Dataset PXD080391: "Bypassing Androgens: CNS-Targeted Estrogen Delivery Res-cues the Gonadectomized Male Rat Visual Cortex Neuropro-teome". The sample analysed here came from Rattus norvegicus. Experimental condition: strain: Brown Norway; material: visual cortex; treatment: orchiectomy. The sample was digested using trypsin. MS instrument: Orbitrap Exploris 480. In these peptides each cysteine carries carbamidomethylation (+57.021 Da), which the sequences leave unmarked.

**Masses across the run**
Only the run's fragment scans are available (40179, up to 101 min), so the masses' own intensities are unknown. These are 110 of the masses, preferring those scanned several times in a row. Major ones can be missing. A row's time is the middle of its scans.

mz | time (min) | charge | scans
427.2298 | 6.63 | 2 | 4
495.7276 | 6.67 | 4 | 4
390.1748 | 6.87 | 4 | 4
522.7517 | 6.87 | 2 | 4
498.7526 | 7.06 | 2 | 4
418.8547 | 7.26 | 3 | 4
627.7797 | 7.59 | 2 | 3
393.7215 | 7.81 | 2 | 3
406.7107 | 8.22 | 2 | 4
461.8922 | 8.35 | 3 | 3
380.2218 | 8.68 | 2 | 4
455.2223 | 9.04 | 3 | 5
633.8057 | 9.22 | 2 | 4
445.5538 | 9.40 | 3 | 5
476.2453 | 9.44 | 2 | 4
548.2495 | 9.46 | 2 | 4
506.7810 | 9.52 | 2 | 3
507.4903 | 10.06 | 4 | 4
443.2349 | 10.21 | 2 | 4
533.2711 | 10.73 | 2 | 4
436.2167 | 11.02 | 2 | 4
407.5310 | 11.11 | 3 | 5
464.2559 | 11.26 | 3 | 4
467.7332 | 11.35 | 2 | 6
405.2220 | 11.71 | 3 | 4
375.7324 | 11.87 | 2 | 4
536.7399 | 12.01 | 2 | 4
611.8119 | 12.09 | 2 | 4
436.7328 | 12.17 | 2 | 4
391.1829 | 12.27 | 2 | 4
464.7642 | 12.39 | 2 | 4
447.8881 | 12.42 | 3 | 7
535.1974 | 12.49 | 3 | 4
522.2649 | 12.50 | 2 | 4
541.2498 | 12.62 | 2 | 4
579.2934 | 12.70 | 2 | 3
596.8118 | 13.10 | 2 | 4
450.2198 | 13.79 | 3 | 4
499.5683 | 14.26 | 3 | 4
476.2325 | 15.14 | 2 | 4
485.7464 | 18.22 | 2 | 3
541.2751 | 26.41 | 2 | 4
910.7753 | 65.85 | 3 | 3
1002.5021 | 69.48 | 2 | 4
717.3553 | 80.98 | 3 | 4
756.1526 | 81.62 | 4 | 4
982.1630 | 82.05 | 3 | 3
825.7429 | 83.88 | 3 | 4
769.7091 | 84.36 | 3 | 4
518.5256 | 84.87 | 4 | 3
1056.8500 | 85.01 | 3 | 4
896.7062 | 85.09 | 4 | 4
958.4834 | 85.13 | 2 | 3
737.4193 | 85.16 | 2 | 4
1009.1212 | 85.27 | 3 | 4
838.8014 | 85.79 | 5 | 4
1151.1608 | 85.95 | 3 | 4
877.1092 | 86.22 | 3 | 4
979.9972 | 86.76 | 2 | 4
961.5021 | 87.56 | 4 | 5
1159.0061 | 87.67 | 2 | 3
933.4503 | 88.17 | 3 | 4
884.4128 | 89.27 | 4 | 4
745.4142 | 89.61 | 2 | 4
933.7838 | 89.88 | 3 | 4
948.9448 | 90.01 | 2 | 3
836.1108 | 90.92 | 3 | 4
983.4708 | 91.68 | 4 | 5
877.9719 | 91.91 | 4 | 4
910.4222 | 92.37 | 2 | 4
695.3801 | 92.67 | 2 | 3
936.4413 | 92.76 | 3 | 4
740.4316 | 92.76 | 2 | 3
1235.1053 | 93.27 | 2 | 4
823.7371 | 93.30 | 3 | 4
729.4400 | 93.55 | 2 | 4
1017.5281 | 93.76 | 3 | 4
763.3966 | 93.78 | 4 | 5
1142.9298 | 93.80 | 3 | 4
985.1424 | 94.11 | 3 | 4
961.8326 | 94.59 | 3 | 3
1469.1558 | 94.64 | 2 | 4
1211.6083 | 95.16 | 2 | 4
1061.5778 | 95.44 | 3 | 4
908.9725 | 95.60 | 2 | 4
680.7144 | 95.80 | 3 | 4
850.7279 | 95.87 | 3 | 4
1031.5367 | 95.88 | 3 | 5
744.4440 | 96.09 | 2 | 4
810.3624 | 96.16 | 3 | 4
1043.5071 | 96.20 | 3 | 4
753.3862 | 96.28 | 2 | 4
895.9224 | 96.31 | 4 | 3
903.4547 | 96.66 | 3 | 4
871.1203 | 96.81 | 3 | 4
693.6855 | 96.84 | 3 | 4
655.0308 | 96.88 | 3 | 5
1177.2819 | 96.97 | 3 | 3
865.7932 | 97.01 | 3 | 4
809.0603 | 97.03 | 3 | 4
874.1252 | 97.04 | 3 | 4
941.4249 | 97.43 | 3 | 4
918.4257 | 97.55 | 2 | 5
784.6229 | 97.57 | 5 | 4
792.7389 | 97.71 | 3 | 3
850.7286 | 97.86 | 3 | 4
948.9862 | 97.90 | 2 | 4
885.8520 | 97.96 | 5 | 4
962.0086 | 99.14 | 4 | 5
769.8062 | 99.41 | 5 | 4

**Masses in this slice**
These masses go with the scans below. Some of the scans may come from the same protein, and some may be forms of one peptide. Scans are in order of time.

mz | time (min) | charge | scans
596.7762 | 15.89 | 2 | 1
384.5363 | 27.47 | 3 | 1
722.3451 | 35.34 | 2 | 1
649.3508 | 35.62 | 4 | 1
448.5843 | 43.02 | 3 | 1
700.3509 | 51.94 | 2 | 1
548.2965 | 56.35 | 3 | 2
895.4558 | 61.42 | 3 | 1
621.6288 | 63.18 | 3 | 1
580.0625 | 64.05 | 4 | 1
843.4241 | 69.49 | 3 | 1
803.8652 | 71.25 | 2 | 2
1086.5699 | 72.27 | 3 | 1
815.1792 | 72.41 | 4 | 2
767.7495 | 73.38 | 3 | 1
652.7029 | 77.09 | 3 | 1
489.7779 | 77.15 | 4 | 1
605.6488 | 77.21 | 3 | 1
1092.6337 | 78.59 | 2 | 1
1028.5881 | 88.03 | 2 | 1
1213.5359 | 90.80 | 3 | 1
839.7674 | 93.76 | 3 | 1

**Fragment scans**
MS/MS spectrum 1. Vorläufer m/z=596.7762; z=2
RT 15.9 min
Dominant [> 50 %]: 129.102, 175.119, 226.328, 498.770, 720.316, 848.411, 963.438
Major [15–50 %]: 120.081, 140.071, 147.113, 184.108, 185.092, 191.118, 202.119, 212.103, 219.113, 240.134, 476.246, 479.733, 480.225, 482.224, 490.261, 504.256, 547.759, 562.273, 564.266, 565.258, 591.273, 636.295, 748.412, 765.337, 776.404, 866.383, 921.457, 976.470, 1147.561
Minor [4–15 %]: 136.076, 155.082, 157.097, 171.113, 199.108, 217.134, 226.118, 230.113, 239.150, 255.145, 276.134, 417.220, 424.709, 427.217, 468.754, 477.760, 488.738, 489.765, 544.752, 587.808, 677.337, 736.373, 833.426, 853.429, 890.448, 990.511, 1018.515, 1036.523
Possible identities:
1. QTPTEASSSER 0.99
Ion assignments: y1 +R 175.119; y5 565.258; y6 +A 636.295; y7 +E 765.337; y8 +T 866.383; y9 +P 963.438; y9++ 482.224; b2 +QT 230.113; b2-H2O 212.103; a2 202.119

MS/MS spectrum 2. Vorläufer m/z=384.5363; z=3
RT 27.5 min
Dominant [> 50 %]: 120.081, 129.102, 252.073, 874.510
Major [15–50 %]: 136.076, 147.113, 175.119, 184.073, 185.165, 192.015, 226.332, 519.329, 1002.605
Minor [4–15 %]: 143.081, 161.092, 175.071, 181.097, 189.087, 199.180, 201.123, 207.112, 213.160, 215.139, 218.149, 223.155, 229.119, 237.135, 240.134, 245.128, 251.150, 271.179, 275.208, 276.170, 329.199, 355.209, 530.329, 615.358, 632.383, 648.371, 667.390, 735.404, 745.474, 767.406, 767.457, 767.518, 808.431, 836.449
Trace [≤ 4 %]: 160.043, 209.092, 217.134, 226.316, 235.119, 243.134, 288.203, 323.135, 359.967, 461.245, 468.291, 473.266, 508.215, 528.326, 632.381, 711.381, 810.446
Possible identities:
1. LDSTSEPFKK 0.99
Ion assignments: y1 +K 147.113; y2 +K 275.208; y4 +PF 519.329; y5 +E 648.371; y6 +S 735.404; y7 +T 836.449; b2 +LD 229.119; y1-H2O 129.102; a2 201.123; Imm-F 120.081
Likely interfering peptide: VIEPNEIHAK [z=3] - b2 213.160; y2 218.149; y3 355.209; y4 468.291; y6 711.381; y7 808.431

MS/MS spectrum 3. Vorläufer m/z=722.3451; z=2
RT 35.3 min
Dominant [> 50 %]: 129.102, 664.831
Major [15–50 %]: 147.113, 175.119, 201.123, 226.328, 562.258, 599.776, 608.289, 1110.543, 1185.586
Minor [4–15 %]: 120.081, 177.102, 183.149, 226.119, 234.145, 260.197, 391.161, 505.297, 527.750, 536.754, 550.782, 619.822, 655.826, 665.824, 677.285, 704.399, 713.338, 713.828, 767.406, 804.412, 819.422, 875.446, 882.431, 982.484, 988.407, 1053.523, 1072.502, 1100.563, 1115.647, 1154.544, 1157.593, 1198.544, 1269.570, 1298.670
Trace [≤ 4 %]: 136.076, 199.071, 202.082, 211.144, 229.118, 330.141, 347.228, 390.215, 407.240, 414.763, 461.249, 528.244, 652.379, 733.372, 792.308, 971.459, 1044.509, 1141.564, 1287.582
Possible identities:
1. DLPLGRDN[Deamidated]GQSDR 0.99
Ion assignments: y1 +R 175.119; y5 562.258; y6 +N[Deamidated] 677.285; y7 +D 792.308; y11++ 608.289; y12++ +L 664.831; b2 +DL 229.118; b6 652.379; b7 +D 767.406; b8 +N[Deamidated] 882.431; b11 +GQS 1154.544; b12 +D 1269.570; y6-H2O++ 330.141; y9-NH3 988.407; y11-NH3 1198.544; y11-NH3++ 599.776; y12-H2O++ 655.826; a2 201.123; parent-H2O++ 713.338; parent-NH3++ 713.828; int. LP-CO 183.149; int. LP 211.144

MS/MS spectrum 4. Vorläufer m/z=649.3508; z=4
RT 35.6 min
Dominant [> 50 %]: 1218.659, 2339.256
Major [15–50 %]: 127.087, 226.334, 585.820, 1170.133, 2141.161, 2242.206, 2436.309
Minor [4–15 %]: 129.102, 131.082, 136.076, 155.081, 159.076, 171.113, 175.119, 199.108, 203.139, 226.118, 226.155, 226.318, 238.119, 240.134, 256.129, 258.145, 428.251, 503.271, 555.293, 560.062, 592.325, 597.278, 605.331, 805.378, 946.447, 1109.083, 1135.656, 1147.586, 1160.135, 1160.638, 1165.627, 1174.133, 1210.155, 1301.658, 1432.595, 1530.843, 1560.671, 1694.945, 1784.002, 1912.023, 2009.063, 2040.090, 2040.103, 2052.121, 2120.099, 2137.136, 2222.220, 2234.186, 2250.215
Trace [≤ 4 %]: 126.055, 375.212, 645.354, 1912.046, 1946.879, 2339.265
Possible identities: not identified

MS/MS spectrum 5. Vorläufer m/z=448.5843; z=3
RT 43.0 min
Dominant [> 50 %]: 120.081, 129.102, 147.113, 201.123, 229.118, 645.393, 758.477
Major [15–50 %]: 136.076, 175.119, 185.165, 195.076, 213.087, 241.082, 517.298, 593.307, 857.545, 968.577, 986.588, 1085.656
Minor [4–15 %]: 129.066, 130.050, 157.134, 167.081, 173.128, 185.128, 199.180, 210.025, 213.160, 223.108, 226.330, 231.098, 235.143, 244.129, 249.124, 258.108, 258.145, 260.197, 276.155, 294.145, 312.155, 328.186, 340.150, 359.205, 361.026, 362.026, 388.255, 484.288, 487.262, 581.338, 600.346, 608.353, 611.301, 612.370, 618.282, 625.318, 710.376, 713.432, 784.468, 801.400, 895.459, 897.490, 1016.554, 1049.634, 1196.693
Possible identities:
1. EEVEVLKEQIK 0.99
Ion assignments: y1 +K 147.113; y2 +I 260.197; y3 +Q 388.255; y4 +E 517.298; y5 +K 645.393; y6 +L 758.477; y7 +V 857.545; y8 +E 986.588; y9 +V 1085.656; y1-H2O 129.102; y8-H2O 968.577; y10-H2O 1196.693; b2-H2O 241.082; b3-H2O 340.150; a2 231.098; int. VEV 328.186

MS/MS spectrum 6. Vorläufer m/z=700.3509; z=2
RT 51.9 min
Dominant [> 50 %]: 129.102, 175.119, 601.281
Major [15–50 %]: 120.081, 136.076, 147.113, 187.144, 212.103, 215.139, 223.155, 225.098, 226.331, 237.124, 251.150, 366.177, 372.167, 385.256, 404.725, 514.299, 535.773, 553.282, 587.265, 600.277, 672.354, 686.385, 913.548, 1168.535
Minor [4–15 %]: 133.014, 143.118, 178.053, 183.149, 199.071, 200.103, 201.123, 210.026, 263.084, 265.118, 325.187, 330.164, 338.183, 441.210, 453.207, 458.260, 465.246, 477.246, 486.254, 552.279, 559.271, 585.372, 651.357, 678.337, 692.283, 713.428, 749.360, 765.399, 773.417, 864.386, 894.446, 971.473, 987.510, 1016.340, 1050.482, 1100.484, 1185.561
Possible identities:
1. TIDFDAYSVGRR 0.90
Ion assignments: y1 +R 175.119; y7++ 404.725; y9++ +FD 535.773; y10 +D 1185.561; b2 +TI 215.139; b3 +D 330.164; y10-NH3 1168.535; a2 187.144; Imm-F 120.081; Imm-Y 136.076

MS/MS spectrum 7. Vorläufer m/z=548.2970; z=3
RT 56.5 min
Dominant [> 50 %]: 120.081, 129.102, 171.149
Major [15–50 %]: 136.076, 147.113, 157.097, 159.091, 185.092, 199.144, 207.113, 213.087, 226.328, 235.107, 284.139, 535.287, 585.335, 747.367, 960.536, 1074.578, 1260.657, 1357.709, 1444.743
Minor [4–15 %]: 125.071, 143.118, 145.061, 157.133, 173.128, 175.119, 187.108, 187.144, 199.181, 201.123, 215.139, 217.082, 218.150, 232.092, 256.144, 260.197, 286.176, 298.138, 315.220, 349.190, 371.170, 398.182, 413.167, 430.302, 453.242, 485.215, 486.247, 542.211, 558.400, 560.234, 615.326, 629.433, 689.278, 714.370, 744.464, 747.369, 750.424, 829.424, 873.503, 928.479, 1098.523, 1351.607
Possible identities:
1. VVSPWNSEDAKGLIK 0.99
Ion assignments: y1 +K 147.113; y2 +I 260.197; y3++ +L 187.144; y4 +G 430.302; y5 +K 558.400; y6 +A 629.433; y6++ 315.220; y7 +D 744.464; y8 +E 873.503; y9 +S 960.536; y10 +N 1074.578; y11 +W 1260.657; y12 +P 1357.709; y12+++ 453.242; y13 +S 1444.743; b2 +VV 199.144; b3 +S 286.176; y1-H2O 129.102; a2 171.149; int. SP-CO 157.097; int. SP 185.092; int. VS 187.108; int. SE 217.082; int. PW-CO 256.144; int. PW 284.139; int. SPW 371.170; int. PWN 398.182; int. SPWN 485.215; Imm-W 159.091

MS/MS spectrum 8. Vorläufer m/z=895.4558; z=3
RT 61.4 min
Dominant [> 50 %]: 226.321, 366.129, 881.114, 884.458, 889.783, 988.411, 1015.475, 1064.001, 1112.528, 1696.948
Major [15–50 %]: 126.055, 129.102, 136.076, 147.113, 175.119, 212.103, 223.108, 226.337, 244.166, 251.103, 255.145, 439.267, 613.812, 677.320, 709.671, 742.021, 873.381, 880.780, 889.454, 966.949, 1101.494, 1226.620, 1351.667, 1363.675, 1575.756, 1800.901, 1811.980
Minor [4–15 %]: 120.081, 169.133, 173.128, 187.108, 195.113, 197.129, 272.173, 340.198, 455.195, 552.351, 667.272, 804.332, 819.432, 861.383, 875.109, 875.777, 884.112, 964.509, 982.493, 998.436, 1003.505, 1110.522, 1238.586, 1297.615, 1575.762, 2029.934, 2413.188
Possible identities:
1. RAWNTEDDLPVYLARPGSAAQTPR 0.90
Ion assignments: y1 +R 175.119; y2 +P 272.173; y9 884.458; y16 1696.948; y17 +D 1811.980; b7 873.381; b8 +D 988.411; b9 +L 1101.494; b11 +PV 1297.615; b15 1800.901; b22 2413.188; y2-NH3 255.145; parent-H2O+++ 889.454; parent-NH3+++ 889.783; Imm-Y 136.076

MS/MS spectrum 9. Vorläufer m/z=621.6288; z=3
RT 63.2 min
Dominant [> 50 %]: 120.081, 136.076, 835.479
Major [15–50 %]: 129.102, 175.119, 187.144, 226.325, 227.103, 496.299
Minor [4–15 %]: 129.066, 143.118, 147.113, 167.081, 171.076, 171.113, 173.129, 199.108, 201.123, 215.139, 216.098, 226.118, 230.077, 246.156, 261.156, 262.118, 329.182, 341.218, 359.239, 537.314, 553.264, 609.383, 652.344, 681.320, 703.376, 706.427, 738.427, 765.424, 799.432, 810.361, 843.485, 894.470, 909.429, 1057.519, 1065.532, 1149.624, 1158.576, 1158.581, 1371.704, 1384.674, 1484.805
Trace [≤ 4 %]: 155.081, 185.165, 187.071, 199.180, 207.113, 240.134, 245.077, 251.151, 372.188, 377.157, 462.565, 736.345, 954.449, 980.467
Possible identities:
1. QKYGGMFAAVEGAYENK 0.90
Ion assignments: y1 +K 147.113; y2 +N 261.156; y4 +YE 553.264; y6 +GA 681.320; y7 +E 810.361; y8 +V 909.429; y9 +A 980.467; b9 954.449; y1-H2O 129.102; y3-H2O 372.188; b2-NH3 240.134; b2-H2O++ 120.081; Imm-Y 136.076

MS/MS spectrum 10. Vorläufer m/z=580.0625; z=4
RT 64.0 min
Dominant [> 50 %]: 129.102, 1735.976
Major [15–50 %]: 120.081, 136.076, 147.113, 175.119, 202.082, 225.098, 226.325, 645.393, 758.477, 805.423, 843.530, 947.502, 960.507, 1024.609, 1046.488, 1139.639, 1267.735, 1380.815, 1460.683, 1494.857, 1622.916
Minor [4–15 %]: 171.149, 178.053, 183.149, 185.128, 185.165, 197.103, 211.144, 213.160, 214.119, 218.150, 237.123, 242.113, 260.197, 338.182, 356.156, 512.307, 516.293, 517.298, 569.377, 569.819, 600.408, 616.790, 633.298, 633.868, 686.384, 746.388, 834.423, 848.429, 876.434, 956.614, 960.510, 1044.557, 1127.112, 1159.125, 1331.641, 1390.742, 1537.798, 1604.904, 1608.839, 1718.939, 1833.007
Against scan 5, the neutral mass is about 973.49 Da heavier. Recurring here: scan 5's y1, y2, y4, y5 and y6.
Possible identities:
1. SHLM[Oxidation]YAVREEVEVLKEQIK 0.99
Ion assignments: y1 +K 147.113; y2 +I 260.197; y4 +EQ 517.298; y5 +K 645.393; y6 +L 758.477; y15 1833.007; b2 +SH 225.098; b3 +L 338.182; b10++ 616.790; b11 +V 1331.641; b12 +E 1460.683; y1-H2O 129.102; b14-CH4SO 1608.839; a2 197.103; Imm-Y 136.076

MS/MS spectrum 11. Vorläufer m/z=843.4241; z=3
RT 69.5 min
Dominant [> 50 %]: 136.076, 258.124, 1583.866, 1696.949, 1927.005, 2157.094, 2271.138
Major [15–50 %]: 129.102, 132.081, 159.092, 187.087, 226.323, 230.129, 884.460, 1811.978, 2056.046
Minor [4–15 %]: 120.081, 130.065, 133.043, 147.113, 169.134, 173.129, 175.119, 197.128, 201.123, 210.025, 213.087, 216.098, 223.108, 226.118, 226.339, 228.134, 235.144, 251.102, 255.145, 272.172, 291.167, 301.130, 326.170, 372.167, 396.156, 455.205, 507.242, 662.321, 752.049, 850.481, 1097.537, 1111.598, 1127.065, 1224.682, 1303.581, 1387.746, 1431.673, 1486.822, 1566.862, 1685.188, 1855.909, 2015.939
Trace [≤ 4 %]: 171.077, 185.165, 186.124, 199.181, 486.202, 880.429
Against scan 8, this peptide measures about 156.10 Da lighter. The peaks in common include scan 8's y1, y2, y9, y16 and y17.
Possible identities:
1. AWNTEDDLPVYLARPGSAAQTPR 0.99
Ion assignments: y1 +R 175.119; y2 +P 272.172; y9 884.460; y11 +AR 1111.598; y12 +L 1224.682; y13 +Y 1387.746; y14 +V 1486.822; y15 +P 1583.866; y16 +L 1696.949; y17 +D 1811.978; y18 +D 1927.005; y19 +E 2056.046; y20 +T 2157.094; y21 +N 2271.138; b2 +AW 258.124; b3 +N 372.167; y2-NH3 255.145; y21-H2O++ 1127.065; b4-H2O 455.205; a2 230.129; int. PV-CO 169.134; int. PV 197.128; int. NT 216.098; int. WN 301.130; int. DLP 326.170; Imm-Y 136.076; Imm-W 159.092
Likely interfering peptide: YSYVCPDLVKEFNKYDTDGSK [z=3] - y1 147.113; b2 251.102; y3 291.167; y5 507.242; y11 1303.581; y12 1431.673; y16 1855.909; y17 2015.939

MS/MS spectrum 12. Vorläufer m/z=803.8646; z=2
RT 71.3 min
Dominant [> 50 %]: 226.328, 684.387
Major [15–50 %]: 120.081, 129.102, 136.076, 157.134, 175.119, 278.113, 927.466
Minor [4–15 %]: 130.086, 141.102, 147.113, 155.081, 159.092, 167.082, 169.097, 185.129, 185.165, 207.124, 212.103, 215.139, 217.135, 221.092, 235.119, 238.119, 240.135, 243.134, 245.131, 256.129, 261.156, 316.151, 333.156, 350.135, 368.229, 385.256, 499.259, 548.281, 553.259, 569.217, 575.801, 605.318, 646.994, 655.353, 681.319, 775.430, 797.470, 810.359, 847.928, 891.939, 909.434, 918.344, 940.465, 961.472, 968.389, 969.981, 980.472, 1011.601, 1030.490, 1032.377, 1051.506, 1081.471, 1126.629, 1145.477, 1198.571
Against scan 9, the neutral mass is about 256.15 Da lighter. Recurring here: scan 9's y1, y2, y4, y6, y7, y8 and y9.
Possible identities:
1. YGGMFAAVEGAYENK 0.99
Ion assignments: y1 +K 147.113; y2 +N 261.156; y4 +YE 553.259; y6 +GA 681.319; y7 +E 810.359; y8 +V 909.434; y9 +A 980.472; y10 +A 1051.506; y11 +F 1198.571; b2 +YG 221.092; b3 +G 278.113; y1-H2O 129.102; y1-NH3 130.086; Imm-F 120.081; Imm-Y 136.076
Likely interfering peptide: ARPAAQSSASPASVDTLLPAMPLR [z=3] - y1 175.119; y3 385.256; y6 684.387; y7 797.470; b10 927.466; y9 1011.601; y10 1126.629

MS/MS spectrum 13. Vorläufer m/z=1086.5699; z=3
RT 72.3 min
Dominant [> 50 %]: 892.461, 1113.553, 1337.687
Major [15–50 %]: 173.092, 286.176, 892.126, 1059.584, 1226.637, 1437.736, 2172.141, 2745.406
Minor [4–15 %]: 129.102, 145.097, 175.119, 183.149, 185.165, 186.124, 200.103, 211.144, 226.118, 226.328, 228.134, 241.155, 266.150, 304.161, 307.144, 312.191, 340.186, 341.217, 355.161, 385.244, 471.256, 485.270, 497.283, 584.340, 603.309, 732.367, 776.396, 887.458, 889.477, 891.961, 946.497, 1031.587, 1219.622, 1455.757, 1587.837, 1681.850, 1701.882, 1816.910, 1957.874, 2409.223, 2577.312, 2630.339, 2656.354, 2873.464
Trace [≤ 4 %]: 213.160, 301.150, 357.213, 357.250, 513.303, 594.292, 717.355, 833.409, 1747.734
Possible identities:
1. TALVQAPPAPVTVTETPEPAMPSGVYRPPGAR 0.90
Ion assignments: y1 +R 175.119; y5 497.283; y14 1455.757; y16 +PE 1681.850; y23 2409.223; y25 +PA 2577.312; y26++ +P 1337.687; y27 +A 2745.406; y28 +Q 2873.464; b2 +TA 173.092; b3 +L 286.176; b4 +V 385.244; b5 +Q 513.303; b6 +A 584.340; y14-H2O 1437.736; y26-H2O 2656.354; a2 145.097; a4 357.250; int. LV-CO 185.165; int. QA 200.103; int. LV 213.160; int. PGA 226.118; int. APP 266.150; int. LVQ 341.217
Likely interfering peptide: AVGKDNFTLIPEGINGIEER [z=2] - b3 228.134; y2 304.161; b5 471.256; y5 603.309; y6 717.355; b7 732.367; y8 887.458; b9 946.497; b10 1059.584; y10 1113.553; y11 1226.637; y14 1587.837; y15 1701.882; y16 1816.910

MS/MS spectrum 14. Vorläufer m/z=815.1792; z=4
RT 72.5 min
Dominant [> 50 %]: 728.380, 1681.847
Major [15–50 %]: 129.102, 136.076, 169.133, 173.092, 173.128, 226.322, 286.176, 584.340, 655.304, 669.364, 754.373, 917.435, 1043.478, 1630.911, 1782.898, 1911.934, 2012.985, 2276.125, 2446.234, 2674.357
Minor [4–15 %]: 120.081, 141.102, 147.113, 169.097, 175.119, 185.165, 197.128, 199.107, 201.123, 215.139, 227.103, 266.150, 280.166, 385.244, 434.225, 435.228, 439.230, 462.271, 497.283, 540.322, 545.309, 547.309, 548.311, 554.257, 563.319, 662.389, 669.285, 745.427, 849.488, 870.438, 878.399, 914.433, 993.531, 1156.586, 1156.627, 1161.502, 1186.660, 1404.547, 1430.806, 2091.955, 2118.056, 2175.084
Same neutral mass as scan 13, in a different charge state and at about the same time. The peaks in common include scan 13's b2, b3, b4, b6, y1, y5 and y16.
Possible identities:
1. TALVQAPPAPVTVTETPEPAMPSGVYRPPGAR 0.90
Ion assignments: y1 +R 175.119; y5 497.283; y11 1156.627; y14++ +PAM 728.380; y16 +PE 1681.847; y17 +T 1782.898; y18 +E 1911.934; y19 +T 2012.985; y22++ +VTV 1156.586; y26 2674.357; b2 +TA 173.092; b3 +L 286.176; b4 +V 385.244; b6 +QA 584.340; b9 +PPA 849.488; int. AP-CO 141.102; int. AP 169.097; int. PV-CO 169.133; int. VT-CO 173.128; int. PV 197.128; int. TP 199.107; int. VT 201.123; int. PE 227.103; int. APP 266.150; int. PPAPV 462.271; int. PPAPVT 563.319; Imm-Y 136.076
Likely interfering peptide: ITQHFSAEELEDEYVTDYTR [z=3] - b2 215.139; y3 439.230; y4 554.257; y5 655.304; y6 754.373; b8 914.433; y7 917.435; b9 1043.478; y9 1161.502

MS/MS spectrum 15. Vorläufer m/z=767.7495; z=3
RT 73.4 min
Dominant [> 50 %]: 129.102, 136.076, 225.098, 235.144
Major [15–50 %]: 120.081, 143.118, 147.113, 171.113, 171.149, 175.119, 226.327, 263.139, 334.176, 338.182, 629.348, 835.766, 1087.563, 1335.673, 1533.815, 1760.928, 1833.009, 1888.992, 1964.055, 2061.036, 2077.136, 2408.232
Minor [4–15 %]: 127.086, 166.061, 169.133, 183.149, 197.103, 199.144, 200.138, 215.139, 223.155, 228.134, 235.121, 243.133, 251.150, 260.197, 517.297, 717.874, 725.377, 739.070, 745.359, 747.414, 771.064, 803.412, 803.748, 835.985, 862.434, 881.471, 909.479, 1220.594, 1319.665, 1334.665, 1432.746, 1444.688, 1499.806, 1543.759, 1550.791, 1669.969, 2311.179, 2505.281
Against scan 10, the neutral mass is about 15.99 Da lighter. Shared peaks include that scan's b2, b3, y1, y2, y4 and y15. Shifted by that mass: scan 10's b12 to 1444.688.
Possible identities:
1. SHLMYAVREEVEVLKEQIK 0.99
Ion assignments: y1 +K 147.113; y2 +I 260.197; y4 +EQ 517.297; y15 1833.009; y16 +M 1964.055; y17 +L 2077.136; b2 +SH 225.098; b3 +L 338.182; b12 1444.688; b13 +V 1543.759; y1-H2O 129.102; a2 197.103; Imm-Y 136.076
Likely interfering peptide: YVAVMPPHIGDQPLTGAYTVTLDGRGPSR [z=4] - y1 175.119; b2 263.139; b3 334.176; y6 629.348; y15 1550.791; y17 1760.928; y18 1888.992; y20 2061.036; y22 2311.179; y23 2408.232; y24 2505.281

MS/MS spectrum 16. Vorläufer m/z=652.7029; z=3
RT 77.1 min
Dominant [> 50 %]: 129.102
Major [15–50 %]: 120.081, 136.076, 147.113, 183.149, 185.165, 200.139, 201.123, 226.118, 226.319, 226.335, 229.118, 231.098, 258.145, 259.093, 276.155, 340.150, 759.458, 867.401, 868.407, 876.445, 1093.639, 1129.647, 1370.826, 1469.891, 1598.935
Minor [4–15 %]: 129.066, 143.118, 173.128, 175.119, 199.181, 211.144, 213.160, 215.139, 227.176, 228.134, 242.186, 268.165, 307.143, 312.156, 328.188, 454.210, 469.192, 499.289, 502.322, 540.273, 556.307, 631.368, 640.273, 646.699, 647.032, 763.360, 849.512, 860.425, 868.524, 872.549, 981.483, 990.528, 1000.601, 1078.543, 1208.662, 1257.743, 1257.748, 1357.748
Against scan 5, the neutral mass is about 612.36 Da heavier. Recurring here: that scan's y1. Moved by the same mass: scan 5's y2 to 872.549 (y7 here), y3 to 1000.601 (y8 here), y4 to 1129.647 (y9 here), y5 to 1257.743 (y10 here), y6 to 1370.826 (y11 here).
Possible identities:
1. EEVEVLKEQIKELIEK 0.99
Ion assignments: y1 +K 147.113; y2 +E 276.155; y4 +LI 502.322; y5 +E 631.368; y6 +K 759.458; y7 +I 872.549; y8 +Q 1000.601; y9 +E 1129.647; y10 +K 1257.743; y11 +L 1370.826; y12 +V 1469.891; y13 +E 1598.935; y14++ +V 849.512; b2 +EE 259.093; y1-H2O 129.102; y2-H2O 258.145; b3-H2O 340.150; b4-H2O 469.192; a2 231.098; parent-H2O+++ 646.699; parent-NH3+++ 647.032; int. VEV 328.188; int. LKEQ 499.289

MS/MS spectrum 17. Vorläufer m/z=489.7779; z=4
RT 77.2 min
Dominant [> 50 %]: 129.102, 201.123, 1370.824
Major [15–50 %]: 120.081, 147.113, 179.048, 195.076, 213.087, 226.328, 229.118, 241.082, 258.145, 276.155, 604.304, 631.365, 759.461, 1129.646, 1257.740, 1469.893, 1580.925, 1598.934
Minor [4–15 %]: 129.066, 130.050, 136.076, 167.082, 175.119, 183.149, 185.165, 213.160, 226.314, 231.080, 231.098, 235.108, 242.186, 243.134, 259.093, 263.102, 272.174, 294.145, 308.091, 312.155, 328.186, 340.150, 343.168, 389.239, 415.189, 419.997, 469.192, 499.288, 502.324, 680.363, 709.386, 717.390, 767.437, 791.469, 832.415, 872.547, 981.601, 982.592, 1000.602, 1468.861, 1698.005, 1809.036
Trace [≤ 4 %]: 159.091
The same neutral mass as scan 16, in a different charge state and at about the same time. The peaks in common include that scan's y6, y7, y8, y9, y10, y11, y12 and y13.
Possible identities:
1. EEVEVLKEQIKELIEK 0.99
Ion assignments: y1 +K 147.113; y2 +E 276.155; y3 +I 389.239; y4 +L 502.324; y5 +E 631.365; y6 +K 759.461; y7 +I 872.547; y8 +Q 1000.602; y9 +E 1129.646; y10 +K 1257.740; y11 +L 1370.824; y12 +V 1469.893; y13 +E 1598.934; y14 +V 1698.005; b2 +EE 259.093; y1-H2O 129.102; y2-H2O 258.145; y8-H2O 982.592; y13-H2O 1580.925; y15-H2O 1809.036; b2-H2O 241.082; b3-H2O 340.150; b4-H2O 469.192; a2 231.098; int. VL-CO 185.165; int. EV-CO 201.123; int. VL 213.160; int. EV 229.118; int. LK 242.186; int. EL 243.134; int. VEV 328.186; int. LKEQ 499.288

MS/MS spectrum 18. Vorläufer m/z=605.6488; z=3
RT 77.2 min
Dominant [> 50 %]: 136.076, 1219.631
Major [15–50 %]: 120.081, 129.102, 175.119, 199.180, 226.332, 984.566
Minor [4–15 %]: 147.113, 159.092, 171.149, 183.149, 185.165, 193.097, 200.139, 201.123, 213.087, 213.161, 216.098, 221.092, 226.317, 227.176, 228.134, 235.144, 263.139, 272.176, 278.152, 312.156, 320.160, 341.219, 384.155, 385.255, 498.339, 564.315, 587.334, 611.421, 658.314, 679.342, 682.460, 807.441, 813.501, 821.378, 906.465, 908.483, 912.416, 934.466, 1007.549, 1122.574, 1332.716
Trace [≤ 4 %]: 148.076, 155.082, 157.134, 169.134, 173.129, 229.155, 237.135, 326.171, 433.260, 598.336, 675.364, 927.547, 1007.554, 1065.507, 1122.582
Possible identities:
1. YGYVLPDVTKDELFR 0.99
Ion assignments: y1 +R 175.119; y4 +ELF 564.315; y5 +D 679.342; y6 +K 807.441; y7 +T 908.483; y8 +V 1007.554; y9 +D 1122.582; y10 +P 1219.631; y11 +L 1332.716; b2 +YG 221.092; b3 +Y 384.155; a2 193.097; int. PDV 312.156; int. GYV 320.160; int. LPD 326.171; Imm-F 120.081; Imm-Y 136.076
Likely interfering peptide: LIGNMALLPIR [z=2] - b2 227.176; y3 385.255; y4 498.339; y5 611.421; y6 682.460; y7 813.501; y8 927.547; y9 984.566

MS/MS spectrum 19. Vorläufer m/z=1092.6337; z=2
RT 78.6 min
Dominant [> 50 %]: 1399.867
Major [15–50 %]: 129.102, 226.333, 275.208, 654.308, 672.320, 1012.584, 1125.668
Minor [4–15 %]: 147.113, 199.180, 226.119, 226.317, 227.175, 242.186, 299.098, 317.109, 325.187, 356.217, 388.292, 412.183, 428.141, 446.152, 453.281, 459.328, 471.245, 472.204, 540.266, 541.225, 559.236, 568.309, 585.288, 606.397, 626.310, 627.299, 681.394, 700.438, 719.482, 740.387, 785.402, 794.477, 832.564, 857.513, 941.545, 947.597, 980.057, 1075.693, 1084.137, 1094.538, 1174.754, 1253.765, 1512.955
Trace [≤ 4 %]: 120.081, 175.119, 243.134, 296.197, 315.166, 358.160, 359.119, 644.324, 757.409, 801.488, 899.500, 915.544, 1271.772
Possible identities:
1. ILEDNSIPQVKDIIFAIKK 0.99
Ion assignments: y1 +K 147.113; y2 +K 275.208; y3 +I 388.292; y4 +A 459.328; y5 +F 606.397; y6 +I 719.482; y7 +I 832.564; y8 +D 947.597; y9 +K 1075.693; y10 +V 1174.754; y12 +PQ 1399.867; y12++ 700.438; y13 +I 1512.955; y15++ +NS 857.513; b2 +IL 227.175; b3 +E 356.217; b4 +D 471.245; b5 +N 585.288; b6 +S 672.320; b7 +I 785.402; y1-H2O 129.102; b6-H2O 654.308; a2 199.180; a6 644.324; a7 757.409; int. PQ 226.119; int. IK 242.186; int. LE 243.134; int. DNS-H2O 299.098; int. NSI 315.166; int. DNS 317.109; int. PQV 325.187; int. LED 358.160; int. EDN 359.119; int. EDNS 446.152; int. PQVK 453.281; int. LEDN 472.204; int. PQVKD 568.309; int. PQVKDI 681.394; Imm-F 120.081

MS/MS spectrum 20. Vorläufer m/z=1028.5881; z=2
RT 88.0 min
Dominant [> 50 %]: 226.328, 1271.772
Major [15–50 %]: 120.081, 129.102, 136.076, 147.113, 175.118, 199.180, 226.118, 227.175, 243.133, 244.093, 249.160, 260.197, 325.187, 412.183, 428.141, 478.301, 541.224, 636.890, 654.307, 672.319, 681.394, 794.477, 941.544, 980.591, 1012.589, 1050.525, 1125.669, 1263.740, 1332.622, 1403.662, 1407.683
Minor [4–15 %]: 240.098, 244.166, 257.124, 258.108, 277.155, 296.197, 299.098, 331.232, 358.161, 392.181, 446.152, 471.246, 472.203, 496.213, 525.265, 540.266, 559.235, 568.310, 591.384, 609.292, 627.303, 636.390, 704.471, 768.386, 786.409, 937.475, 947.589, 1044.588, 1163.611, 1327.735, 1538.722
Against scan 19, this peptide measures about 128.09 Da lighter. Shared peaks include scan 19's b2, b4, b6 and y1. Shifted by that mass: scan 19's y3 to 260.197 (y2 here), y4 to 331.232 (y3 here), y5 to 478.301 (y4 here), y6 to 591.384 (y5 here), y7 to 704.471 (y6 here).
Possible identities:
1. ILEDNSIPQVKDIIFAIK 0.99
Ion assignments: y1 +K 147.113; y2 +I 260.197; y3 +A 331.232; y4 +F 478.301; y5 +I 591.384; y6 +I 704.471; y8 +KD 947.589; y11 +PQV 1271.772; y11++ 636.390; b2 +IL 227.175; b4 +ED 471.246; b6 +NS 672.319; y1-H2O 129.102; b6-H2O 654.307; a2 199.180; int. PQV 325.187; int. LED 358.161; int. EDNS 446.152; int. LEDN 472.203; int. PQVKD 568.310; int. PQVKDI 681.394; Imm-F 120.081
Likely interfering peptide: YLDQMEDLYEDFHIVK [z=2] - b2 277.155; b3 392.181; y8 1050.525; y9 1163.611; y11 1407.683; y12 1538.722

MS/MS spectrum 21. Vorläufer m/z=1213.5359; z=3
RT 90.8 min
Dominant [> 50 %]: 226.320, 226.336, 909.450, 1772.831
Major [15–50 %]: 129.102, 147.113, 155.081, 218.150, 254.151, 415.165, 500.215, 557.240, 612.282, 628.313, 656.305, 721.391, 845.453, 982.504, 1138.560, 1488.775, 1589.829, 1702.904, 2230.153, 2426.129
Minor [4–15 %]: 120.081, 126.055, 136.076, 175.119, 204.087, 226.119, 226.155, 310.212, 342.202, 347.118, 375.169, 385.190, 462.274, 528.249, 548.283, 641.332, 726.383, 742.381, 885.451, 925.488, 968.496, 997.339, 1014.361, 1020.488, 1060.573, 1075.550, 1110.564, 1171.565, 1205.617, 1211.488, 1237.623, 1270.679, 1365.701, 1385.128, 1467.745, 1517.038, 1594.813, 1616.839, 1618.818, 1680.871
Possible identities: unknown
Part of the spectrum fits: CWSSDTYNPVPGVMDGVPSSNNYQGGFGTTLMAK [z=3] - y1 147.113; y2 218.150; b2 347.118; y4 462.274; y7 721.391; y10 982.504; b8 1014.361; y11 1110.564; y17 1772.831

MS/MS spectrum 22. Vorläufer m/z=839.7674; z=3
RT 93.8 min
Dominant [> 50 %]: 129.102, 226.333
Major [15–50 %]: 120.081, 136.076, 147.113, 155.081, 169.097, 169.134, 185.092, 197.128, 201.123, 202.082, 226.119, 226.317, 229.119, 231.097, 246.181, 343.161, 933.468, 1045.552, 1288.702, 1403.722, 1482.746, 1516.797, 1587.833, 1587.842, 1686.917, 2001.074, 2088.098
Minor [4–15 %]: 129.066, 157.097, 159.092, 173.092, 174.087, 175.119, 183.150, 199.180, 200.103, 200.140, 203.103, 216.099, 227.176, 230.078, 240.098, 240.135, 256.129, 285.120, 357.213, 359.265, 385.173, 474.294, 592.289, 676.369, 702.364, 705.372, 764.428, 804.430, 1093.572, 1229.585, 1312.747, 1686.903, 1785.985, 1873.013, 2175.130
Possible identities:
1. LDNSSGASVVAIDNKIEQAMDLVK 0.99
Ion assignments: y1 +K 147.113; y2 +V 246.181; y3 +L 359.265; y4 +D 474.294; y6 +AM 676.369; y7 +Q 804.430; y8 +E 933.468; y11 +NKI 1288.702; y12 +D 1403.722; y12++ 702.364; y13 +I 1516.797; y14 +A 1587.842; y15 +V 1686.903; y16 +V 1785.985; y17 +S 1873.013; y19 +GA 2001.074; y20 +S 2088.098; y21 +S 2175.130; b2 +LD 229.119; b3 +N 343.161; y1-H2O 129.102; a2 201.123; int. SGA 216.099; int. ASVV 357.213

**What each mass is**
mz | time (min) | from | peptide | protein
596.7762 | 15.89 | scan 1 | QTPTEASSSER | Tsc22d1
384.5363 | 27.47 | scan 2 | LDSTSEPFKK | Tsc22d1
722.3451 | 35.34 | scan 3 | DLPLGRDN[Deamidated]GQSDR | Crmp1
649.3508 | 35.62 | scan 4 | not assigned | -
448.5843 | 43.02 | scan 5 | EEVEVLKEQIK | Tsc22d1
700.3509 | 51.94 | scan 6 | TIDFDAYSVGRR | Crmp1
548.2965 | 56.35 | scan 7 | VVSPWNSEDAKGLIK | Pdhb
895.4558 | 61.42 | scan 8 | RAWNTEDDLPVYLARPGSAAQTPR | Crmp1
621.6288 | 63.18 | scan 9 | QKYGGMFAAVEGAYENK | Crmp1
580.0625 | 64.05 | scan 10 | SHLM[Oxidation]YAVREEVEVLKEQIK | Tsc22d1
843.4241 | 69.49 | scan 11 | AWNTEDDLPVYLARPGSAAQTPR | Crmp1
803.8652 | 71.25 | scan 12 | YGGMFAAVEGAYENK | Crmp1
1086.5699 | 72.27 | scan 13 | TALVQAPPAPVTVTETPEPAMPSGVYRPPGAR | Cdv3
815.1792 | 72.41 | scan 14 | TALVQAPPAPVTVTETPEPAMPSGVYRPPGAR | Cdv3
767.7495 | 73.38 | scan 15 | SHLMYAVREEVEVLKEQIK | Tsc22d1
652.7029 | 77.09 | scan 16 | EEVEVLKEQIKELIEK | Tsc22d1
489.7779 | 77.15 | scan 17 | EEVEVLKEQIKELIEK | Tsc22d1
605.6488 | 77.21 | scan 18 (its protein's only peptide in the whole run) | YGYVLPDVTKDELFR | Mrpl15 (rests on one peptide)
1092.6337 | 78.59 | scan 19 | ILEDNSIPQVKDIIFAIKK | Pdhb
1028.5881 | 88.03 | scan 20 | ILEDNSIPQVKDIIFAIK | Pdhb
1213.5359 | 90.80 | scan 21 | not assigned | -
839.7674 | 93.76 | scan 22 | LDNSSGASVVAIDNKIEQAMDLVK | a variant or close relative of Tsc22d1

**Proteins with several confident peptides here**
- Scans 1, 2, 5, 10, 15, 16, 17 and 22: 6 peptides of TSC22 domain family protein 1 (Tsc22d1, P62501) or of its close relatives.
- Scans 3, 6, 8, 9, 11 and 12: 6 peptides of Dihydropyrimidinase-related protein 1 (Crmp1, A0A8I6A2Y7). These scans cover residues 6-58 and 118-130 of its 686 residues.
- Scans 7, 19 and 20: 3 peptides of Pyruvate dehydrogenase E1 component subunit beta, mitochondrial (Pdhb, P49432). These scans cover residues 174-188 and 337-355 of its 359 residues.